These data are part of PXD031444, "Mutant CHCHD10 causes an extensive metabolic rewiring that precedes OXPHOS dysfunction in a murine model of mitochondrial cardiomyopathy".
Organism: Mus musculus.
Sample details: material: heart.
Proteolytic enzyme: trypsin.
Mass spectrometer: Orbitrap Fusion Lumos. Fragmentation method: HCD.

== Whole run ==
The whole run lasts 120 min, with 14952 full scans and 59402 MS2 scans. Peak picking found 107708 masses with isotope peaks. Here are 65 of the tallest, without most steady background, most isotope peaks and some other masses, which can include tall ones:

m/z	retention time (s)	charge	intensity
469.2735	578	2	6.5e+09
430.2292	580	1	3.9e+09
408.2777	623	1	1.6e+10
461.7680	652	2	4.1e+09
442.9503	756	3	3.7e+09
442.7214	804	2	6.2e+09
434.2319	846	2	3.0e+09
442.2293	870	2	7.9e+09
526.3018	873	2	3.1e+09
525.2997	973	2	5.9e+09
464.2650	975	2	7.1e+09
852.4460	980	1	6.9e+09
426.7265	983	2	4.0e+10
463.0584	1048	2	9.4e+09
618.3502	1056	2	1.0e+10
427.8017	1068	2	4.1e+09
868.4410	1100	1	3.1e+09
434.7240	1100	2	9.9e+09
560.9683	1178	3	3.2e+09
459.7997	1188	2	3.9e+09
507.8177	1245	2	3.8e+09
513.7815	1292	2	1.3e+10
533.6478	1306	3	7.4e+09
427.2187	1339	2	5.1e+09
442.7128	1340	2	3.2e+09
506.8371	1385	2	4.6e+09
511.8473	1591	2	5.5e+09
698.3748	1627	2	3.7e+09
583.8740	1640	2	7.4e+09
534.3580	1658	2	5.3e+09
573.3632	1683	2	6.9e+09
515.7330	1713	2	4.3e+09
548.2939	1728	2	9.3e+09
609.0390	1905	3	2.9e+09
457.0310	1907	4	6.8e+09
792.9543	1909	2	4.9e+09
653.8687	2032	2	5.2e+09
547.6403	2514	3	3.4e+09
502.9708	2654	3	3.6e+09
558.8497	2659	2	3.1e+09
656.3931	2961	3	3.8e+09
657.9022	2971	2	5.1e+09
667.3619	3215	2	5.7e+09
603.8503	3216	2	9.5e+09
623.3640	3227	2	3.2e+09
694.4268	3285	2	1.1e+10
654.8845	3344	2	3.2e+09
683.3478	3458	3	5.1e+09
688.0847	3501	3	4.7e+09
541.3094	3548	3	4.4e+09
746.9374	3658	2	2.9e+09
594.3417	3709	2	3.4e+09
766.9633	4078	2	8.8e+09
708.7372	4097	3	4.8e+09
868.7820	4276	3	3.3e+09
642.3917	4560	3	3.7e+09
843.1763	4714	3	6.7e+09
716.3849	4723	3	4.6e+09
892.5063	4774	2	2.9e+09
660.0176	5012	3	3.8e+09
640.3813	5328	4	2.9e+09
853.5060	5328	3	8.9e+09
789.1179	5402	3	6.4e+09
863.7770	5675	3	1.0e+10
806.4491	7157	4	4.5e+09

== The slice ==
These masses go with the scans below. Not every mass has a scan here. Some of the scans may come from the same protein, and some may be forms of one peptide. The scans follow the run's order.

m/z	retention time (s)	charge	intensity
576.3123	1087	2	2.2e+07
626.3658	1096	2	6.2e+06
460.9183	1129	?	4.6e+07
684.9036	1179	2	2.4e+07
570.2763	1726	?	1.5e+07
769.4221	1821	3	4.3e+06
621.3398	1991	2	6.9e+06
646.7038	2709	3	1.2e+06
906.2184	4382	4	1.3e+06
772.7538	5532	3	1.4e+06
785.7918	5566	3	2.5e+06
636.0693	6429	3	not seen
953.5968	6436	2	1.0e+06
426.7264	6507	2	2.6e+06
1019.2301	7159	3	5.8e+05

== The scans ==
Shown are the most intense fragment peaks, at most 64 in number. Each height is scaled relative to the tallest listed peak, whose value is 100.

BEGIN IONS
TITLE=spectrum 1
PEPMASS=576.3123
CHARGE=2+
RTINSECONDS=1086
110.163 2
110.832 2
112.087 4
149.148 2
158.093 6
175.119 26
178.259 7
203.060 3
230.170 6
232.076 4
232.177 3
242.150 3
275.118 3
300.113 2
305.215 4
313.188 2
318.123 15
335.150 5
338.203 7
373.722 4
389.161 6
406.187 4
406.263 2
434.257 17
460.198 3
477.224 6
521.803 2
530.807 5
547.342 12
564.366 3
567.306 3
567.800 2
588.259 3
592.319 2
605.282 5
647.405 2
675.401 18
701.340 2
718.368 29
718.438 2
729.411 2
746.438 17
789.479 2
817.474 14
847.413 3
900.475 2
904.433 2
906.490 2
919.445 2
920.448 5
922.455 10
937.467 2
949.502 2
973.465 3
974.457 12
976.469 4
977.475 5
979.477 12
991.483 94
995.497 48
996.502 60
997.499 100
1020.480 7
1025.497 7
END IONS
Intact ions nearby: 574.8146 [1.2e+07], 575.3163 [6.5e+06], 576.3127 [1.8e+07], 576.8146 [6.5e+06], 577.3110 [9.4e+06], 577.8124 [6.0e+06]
Fragment matches: 175.119 is y1; 335.150 is y2; 406.187 is y3; 477.224 is y4; 605.282 is y5; 718.368 is y6; 434.257 is b1; 547.342 is b2; 675.401 is b3; 746.438 is b4; 817.474 is b5; 158.093 is y1-NH3; 318.123 is y2-NH3; 389.161 is y3-NH3; 460.198 is y4-NH3; 588.259 is y5-NH3; 701.340 is y6-NH3; 729.411 is b4-NH3; 406.263 is a1; 647.405 is a3; 718.438 is a4; 789.479 is a5; 567.306 is precursor-H2O(2+); 567.800 is precursor-NH3(2+); 313.188 is int. LQA; 112.087 is imm(R-NH3); 305.215 is cleaved tag
Peptide matches:
  (tmtpro)-ELQAAC(cam)R, confident

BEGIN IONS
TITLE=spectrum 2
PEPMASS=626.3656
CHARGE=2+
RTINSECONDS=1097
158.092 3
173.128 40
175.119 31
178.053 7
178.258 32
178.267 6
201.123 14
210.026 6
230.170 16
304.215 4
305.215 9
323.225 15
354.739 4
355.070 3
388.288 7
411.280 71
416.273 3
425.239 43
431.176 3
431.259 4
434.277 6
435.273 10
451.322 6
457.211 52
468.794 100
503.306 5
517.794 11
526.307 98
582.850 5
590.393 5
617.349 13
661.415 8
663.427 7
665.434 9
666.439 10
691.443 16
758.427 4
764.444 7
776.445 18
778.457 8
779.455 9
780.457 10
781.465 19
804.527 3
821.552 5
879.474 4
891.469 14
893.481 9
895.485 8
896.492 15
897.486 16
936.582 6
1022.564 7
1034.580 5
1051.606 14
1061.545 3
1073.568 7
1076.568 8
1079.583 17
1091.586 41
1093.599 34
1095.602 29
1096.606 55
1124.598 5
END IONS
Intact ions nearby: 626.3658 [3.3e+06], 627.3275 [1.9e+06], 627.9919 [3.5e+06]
Fragment matches: none
Peptide matches: none found

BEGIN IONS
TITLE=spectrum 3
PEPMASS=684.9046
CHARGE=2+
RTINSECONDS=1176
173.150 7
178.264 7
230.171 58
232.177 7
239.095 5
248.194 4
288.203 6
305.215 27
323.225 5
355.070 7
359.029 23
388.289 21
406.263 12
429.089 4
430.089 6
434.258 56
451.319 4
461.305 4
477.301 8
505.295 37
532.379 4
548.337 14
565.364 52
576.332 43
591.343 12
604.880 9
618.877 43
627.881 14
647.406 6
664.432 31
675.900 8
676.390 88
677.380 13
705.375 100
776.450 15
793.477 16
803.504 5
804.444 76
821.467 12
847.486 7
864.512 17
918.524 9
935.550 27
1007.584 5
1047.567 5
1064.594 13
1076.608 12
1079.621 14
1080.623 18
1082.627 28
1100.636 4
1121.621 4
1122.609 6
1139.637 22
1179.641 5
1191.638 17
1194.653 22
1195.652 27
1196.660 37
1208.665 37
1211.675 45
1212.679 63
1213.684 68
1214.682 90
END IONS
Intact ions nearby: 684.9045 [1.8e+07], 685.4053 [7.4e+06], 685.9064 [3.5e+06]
Fragment matches: 565.364 is y2; 664.432 is y3; 793.477 is y4; 864.512 is y5; 935.550 is y6; 434.258 is b1; 505.295 is b2; 576.332 is b3; 705.375 is b4; 804.444 is b5; 618.877 is b6(2+); 647.406 is y3-NH3; 776.450 is y4-NH3; 847.486 is y5-NH3; 918.524 is y6-NH3; 406.263 is a1; 477.301 is a2; 548.337 is a3; 677.380 is a4; 675.900 is precursor-H2O(2+); 676.390 is precursor-NH3(2+); 532.379 is int. VK(tmtpro); 305.215 is cleaved tag
Peptide matches:
  (tmtpro)-EAAEVK(tmtpro)N, confident

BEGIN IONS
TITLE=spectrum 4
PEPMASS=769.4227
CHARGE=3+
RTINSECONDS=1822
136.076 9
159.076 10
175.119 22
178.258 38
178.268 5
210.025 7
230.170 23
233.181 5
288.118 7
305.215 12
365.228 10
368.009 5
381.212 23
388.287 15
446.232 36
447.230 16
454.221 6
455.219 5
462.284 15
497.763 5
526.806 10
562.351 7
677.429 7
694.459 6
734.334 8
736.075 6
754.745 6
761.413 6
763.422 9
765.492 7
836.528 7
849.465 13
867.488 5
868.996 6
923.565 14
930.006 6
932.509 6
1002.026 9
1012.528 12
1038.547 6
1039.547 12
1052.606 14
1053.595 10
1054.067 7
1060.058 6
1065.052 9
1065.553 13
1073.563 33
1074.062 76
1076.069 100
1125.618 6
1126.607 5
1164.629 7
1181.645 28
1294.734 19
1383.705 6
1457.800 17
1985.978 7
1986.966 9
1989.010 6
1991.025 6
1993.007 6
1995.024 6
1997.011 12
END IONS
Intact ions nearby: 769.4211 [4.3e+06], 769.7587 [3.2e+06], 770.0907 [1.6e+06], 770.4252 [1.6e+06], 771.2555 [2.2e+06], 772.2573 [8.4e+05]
Fragment matches: 175.119 is y1; 694.459 is y3; 765.492 is y4; 836.528 is y5; 923.565 is y6; 462.284 is y6(2+); 1052.606 is y7; 526.806 is y7(2+); 1181.645 is y8; 1294.734 is y9; 1457.800 is y10; 159.076 is b2; 288.118 is b3; 849.465 is b5; 1012.528 is b6; 1125.618 is b7; 1383.705 is b9; 677.429 is y3-NH3; 1164.629 is y8-NH3; 497.763 is b6-H2O(2+); 763.422 is precursor-H2O(3+); 136.076 is imm(Y); 305.215 is cleaved tag
Peptide matches:
  TGEEK(tmtpro)YIEESAASK(tmtpro)R, confident

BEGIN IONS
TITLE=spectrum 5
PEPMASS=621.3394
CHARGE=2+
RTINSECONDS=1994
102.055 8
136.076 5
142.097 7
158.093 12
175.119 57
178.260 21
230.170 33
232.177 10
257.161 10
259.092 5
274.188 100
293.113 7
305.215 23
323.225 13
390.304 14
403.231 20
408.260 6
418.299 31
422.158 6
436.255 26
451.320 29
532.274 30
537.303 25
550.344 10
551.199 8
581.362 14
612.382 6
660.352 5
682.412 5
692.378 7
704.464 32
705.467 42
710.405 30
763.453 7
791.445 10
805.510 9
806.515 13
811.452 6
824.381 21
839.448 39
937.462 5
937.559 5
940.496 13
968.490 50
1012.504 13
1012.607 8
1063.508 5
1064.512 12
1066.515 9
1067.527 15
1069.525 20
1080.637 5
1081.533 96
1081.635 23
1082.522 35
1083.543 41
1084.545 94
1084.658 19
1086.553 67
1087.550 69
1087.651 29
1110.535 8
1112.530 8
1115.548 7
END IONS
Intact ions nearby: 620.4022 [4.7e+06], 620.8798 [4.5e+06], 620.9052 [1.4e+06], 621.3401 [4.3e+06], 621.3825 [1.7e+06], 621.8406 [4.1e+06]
Fragment matches: 175.119 is y1; 274.188 is y2; 403.231 is y3; 532.274 is y4; 824.381 is y6; 418.299 is b1; 581.362 is b2; 710.405 is b3; 839.448 is b4; 968.490 is b5; 158.093 is y1-NH3; 257.161 is y2-NH3; 390.304 is a1; 682.412 is a3; 811.452 is a4; 940.496 is a5; 422.158 is int. YEE; 551.199 is int. YEEE; 102.055 is imm(E); 136.076 is imm(Y); 305.215 is cleaved tag
Peptide matches:
  (tmtpro)-IYEEEVR, confident

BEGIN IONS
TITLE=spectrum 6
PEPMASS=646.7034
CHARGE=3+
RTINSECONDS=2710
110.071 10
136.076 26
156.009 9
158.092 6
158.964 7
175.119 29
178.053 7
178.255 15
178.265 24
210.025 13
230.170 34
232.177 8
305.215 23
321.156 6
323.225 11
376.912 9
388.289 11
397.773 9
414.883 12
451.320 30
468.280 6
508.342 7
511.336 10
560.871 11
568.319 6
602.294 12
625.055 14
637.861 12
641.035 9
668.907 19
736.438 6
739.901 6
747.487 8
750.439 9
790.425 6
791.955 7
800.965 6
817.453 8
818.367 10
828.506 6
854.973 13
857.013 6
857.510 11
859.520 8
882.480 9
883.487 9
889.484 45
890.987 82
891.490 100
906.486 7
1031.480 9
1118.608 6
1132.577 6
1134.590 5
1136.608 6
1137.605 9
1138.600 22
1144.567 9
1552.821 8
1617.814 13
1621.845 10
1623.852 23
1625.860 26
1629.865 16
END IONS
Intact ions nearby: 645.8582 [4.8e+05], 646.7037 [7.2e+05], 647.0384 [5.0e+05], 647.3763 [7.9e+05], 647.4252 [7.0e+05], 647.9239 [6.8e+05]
Fragment matches: 175.119 is y1; 602.294 is y4; 818.367 is y6; 1031.480 is y8; 1144.567 is y9; 397.773 is b2(2+); 511.336 is b4(2+); 560.871 is b5(2+); 668.907 is b7(2+); 750.439 is b8(2+); 800.965 is b9(2+); 158.092 is y1-NH3; 321.156 is y2-NH3; 791.955 is b9-H2O(2+); 136.076 is imm(Y); 305.215 is cleaved tag
Peptide matches:
  (tmtpro)-GK(tmtpro)INVSEYTYR, confident

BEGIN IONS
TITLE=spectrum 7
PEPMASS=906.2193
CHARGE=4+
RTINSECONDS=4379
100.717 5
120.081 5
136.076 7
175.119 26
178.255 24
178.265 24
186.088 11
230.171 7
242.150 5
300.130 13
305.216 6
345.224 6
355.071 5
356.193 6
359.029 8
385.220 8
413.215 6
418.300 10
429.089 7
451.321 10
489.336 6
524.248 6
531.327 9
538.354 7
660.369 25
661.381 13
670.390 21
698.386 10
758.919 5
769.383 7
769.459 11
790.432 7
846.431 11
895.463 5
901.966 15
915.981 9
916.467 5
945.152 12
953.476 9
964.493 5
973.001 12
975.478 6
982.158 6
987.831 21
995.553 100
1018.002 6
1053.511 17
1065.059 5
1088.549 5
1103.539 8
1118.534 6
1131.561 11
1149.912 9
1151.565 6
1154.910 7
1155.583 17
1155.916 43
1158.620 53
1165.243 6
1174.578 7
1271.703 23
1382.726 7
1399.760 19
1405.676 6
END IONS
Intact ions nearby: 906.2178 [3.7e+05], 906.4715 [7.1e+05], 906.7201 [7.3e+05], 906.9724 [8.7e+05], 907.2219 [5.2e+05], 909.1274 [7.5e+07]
Fragment matches: 175.119 is y1; 531.327 is y5; 660.369 is y6; 846.431 is y8; 975.478 is y9; 1103.539 is y10; 953.476 is y17(2+); 1018.002 is y18(2+); 1053.511 is y19(2+); 1174.578 is y21(2+); 987.831 is y26(3+); 418.300 is b1; 661.381 is b3; 790.432 is b4; 758.919 is b10(2+); 915.981 is b13(2+); 973.001 is b14(2+); 1065.059 is b16(2+); 1088.549 is b26(3+); 1149.912 is b28(3+); 1405.676 is y12-NH3; 964.493 is b14-NH3(2+); 901.966 is precursor-NH3(4+); 413.215 is int. NNLA; 136.076 is imm(Y); 305.216 is cleaved tag
Peptide matches:
  (tmtpro)-LQDETNLRLEAENNLAAYRQEADEATLAR, confident

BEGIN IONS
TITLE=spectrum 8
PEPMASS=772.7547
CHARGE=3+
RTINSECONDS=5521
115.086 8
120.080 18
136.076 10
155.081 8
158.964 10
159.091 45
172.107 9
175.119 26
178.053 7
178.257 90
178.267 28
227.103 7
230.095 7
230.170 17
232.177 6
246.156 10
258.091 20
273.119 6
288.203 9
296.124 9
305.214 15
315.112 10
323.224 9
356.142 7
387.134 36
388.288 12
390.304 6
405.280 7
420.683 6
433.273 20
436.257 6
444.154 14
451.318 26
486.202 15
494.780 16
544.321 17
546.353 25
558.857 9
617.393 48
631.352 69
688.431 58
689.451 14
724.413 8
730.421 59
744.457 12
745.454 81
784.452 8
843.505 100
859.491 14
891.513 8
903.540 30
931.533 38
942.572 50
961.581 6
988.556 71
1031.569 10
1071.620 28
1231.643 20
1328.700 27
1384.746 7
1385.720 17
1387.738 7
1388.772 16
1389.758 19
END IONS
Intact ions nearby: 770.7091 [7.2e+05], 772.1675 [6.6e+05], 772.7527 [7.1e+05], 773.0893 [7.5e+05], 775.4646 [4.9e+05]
Fragment matches: 175.119 is y1; 246.156 is y2; 544.321 is y5; 631.352 is y6; 730.421 is y7; 843.505 is y8; 942.572 is y9; 1071.620 is y10; 1231.643 is y11; 1328.700 is y12; 1385.720 is y13; 433.273 is b1; 546.353 is b2; 617.393 is b3; 688.431 is b4; 745.454 is b5; 931.533 is b6; 988.556 is b7; 405.280 is a1; 903.540 is a6; 155.081 is int. GP; 230.095 is int. PC(cam)-CO; 258.091 is int. PC(cam); 273.119 is int. SNA; 315.112 is int. GPC(cam); 387.134 is int. PC(cam)E; 444.154 is int. GPC(cam)E; 486.202 is int. PC(cam)EV; 159.091 is imm(W); 305.214 is cleaved tag
Peptide matches:
  (tmtpro)-QLAAGWGPC(cam)EVLVSNALAR, confident

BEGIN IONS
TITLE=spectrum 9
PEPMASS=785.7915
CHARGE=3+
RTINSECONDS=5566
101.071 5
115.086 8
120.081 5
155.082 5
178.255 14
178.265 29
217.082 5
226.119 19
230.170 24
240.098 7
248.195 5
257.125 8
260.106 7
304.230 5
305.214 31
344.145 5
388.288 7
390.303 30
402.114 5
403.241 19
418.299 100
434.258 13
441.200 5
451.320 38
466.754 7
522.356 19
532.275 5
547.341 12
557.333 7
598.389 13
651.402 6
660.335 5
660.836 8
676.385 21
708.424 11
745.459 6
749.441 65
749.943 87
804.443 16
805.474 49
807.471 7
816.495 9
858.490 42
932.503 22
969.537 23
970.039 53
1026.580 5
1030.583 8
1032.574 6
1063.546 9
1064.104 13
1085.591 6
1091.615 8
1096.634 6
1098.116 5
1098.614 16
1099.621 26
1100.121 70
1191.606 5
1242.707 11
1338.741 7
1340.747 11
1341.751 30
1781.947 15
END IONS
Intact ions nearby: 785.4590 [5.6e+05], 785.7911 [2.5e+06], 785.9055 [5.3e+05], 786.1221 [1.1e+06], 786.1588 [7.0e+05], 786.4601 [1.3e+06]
Fragment matches: 451.320 is y1; 598.389 is y2; 745.459 is y3; 816.495 is y4; 1032.574 is y6; 1242.707 is y8; 749.441 is y10(2+); 969.537 is y14(2+); 418.299 is b1; 858.490 is b5; 557.333 is b7(2+); 1096.634 is b7-NH3; 390.303 is a1; 344.145 is int. VED; 441.200 is int. PVED; 120.081 is imm(F); 305.214 is cleaved tag; 749.943 is y10(2+) M+1
Peptide matches:
  (tmtpro)-LPVEDVRPLSEAFFK(tmtpro), confident

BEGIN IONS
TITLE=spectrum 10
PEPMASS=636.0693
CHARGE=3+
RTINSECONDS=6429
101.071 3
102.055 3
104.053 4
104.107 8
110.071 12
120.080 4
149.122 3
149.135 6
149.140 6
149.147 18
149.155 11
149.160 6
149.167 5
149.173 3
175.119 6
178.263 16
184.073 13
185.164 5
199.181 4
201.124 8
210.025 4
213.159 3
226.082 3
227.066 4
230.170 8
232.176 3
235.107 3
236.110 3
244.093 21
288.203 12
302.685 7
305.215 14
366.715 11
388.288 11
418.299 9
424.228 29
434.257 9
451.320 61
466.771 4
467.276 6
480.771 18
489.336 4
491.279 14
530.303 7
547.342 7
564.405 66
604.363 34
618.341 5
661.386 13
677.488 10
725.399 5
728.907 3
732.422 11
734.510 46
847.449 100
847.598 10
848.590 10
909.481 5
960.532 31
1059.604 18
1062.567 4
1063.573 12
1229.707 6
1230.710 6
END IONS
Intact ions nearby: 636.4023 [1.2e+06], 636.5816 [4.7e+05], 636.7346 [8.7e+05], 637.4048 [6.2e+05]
Fragment matches: 451.320 is y1; 564.405 is y2; 677.488 is y3; 734.510 is y4; 847.598 is y5; 434.257 is b1; 491.279 is b2; 604.363 is b3; 732.422 is b4; 847.449 is b5; 960.532 is b6; 1059.604 is b7; 1229.707 is b9; 185.164 is int. IV-CO; 213.159 is int. IV; 244.093 is int. QD; 101.071 is imm(Q); 102.055 is imm(E); 305.215 is cleaved tag; 1230.710 is b9 M+1
Peptide matches:
  (tmtpro)-EGLQDIVIGIIK(tmtpro), confident

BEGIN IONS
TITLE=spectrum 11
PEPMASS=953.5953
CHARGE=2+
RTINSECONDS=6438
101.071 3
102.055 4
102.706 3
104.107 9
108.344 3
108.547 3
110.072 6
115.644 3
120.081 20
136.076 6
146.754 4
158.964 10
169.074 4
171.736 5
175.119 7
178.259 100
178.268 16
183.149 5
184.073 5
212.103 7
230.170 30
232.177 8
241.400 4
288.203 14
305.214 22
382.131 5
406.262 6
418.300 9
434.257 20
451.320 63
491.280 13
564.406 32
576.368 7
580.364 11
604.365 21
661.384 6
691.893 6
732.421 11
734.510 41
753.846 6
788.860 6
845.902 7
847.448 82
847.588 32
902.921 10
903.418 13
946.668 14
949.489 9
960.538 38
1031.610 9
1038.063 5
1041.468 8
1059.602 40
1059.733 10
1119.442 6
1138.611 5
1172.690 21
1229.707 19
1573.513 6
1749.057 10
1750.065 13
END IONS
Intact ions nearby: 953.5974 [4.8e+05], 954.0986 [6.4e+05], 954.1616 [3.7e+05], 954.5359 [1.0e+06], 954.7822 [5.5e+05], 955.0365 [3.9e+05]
The same neutral mass as scan 10, at another charge and at about the same time. Shared peaks include that scan's b5, b6, b7, b9, y1, y2, y4 and y5.
Fragment matches: 451.320 is y1; 564.406 is y2; 734.510 is y4; 847.588 is y5; 946.668 is y6; 1059.733 is y7; 434.257 is b1; 491.280 is b2; 604.365 is b3; 732.421 is b4; 847.448 is b5; 960.538 is b6; 1059.602 is b7; 1172.690 is b8; 1229.707 is b9; 406.262 is a1; 576.368 is a3; 1031.610 is a7; 101.071 is imm(Q); 102.055 is imm(E); 305.214 is cleaved tag
Peptide matches:
  (tmtpro)-EGLQDIVIGIIK(tmtpro), confident

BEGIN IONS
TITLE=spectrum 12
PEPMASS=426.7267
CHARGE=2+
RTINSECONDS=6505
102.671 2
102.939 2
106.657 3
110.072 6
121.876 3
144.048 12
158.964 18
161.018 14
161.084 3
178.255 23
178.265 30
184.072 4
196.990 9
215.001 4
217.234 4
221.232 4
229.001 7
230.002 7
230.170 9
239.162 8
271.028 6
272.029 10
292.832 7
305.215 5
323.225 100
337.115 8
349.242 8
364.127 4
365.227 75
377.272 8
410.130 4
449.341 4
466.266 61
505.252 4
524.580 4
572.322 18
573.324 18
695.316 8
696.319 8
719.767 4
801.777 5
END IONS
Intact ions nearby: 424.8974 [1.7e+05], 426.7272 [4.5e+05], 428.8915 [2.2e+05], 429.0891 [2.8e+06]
Fragment matches: none
Peptide matches: unknown

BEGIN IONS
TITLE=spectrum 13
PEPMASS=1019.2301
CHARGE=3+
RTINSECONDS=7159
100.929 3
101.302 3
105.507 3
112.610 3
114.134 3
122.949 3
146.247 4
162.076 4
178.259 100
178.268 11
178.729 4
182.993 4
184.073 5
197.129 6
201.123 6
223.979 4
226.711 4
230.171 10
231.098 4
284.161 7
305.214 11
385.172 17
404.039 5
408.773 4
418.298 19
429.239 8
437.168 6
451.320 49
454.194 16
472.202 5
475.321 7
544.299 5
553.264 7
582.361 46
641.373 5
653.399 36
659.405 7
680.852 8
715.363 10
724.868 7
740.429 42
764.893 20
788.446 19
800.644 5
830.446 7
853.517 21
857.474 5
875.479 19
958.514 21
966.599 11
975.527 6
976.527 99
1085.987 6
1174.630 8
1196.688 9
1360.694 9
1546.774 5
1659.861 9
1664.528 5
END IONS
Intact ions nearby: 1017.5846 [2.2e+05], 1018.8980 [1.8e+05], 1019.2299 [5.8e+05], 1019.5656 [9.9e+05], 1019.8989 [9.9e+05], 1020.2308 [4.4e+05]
Fragment matches: 451.320 is y1; 582.361 is y2; 653.399 is y3; 740.429 is y4; 853.517 is y5; 966.599 is y6; 1196.688 is y8; 418.298 is b1; 475.321 is b2; 659.405 is b4; 788.446 is b5; 875.479 is b6; 976.527 is b7; 1174.630 is b9; 1360.694 is b11; 857.474 is b6-H2O; 958.514 is b7-H2O; 201.123 is int. IS; 231.098 is int. TE; 385.172 is int. PTGE; 472.202 is int. PTGES; 305.214 is cleaved tag
Peptide matches:
  (tmtpro)-LGPSQ(deam)STPTGESVISITELISAMK(tmtpro), confident

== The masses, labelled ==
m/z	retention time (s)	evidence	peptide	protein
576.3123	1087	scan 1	(tmtpro)-ELQAAC(cam)R	Letm1
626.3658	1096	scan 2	no label	-
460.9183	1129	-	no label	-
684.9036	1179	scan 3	(tmtpro)-EAAEVK(tmtpro)N	Letm1
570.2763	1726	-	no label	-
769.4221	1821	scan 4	TGEEK(tmtpro)YIEESAASK(tmtpro)R	Letm1
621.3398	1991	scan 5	(tmtpro)-IYEEEVR	Gfap
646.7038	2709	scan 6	(tmtpro)-GK(tmtpro)INVSEYTYR	Gucy1b1
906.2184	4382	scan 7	(tmtpro)-LQDETNLRLEAENNLAAYRQEADEATLAR	Gfap
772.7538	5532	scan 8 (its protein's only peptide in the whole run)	(tmtpro)-QLAAGWGPC(cam)EVLVSNALAR	Man2b1 (rests on one peptide)
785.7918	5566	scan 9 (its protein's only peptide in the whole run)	(tmtpro)-LPVEDVRPLSEAFFK(tmtpro)	Abca9 (rests on one peptide)
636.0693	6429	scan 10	(tmtpro)-EGLQDIVIGIIK(tmtpro)	Gucy1b1
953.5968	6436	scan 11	(tmtpro)-EGLQDIVIGIIK(tmtpro)	Gucy1b1
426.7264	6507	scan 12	no label	-
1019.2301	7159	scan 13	(tmtpro)-LGPSQ(deam)STPTGESVISITELISAMK(tmtpro)	Letm1

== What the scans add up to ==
- Scans 1, 3, 4 and 13: 4 peptides of Mitochondrial proton/calcium exchanger protein (Letm1, Q9Z2I0). These scans cover residues 373-379, 592-606, 634-657 and 732-738 of its 738 residues.
- Scans 5 and 7: 2 peptides of Glial fibrillary acidic protein (Gfap, P03995). These scans cover residues 152-180 and 200-206 of its 430 residues.
- Scans 6, 10 and 11: 2 peptides of Guanylate cyclase soluble subunit beta-1 (Gucy1b1, O54865). These scans cover residues 140-151 and 560-570 of its 620 residues.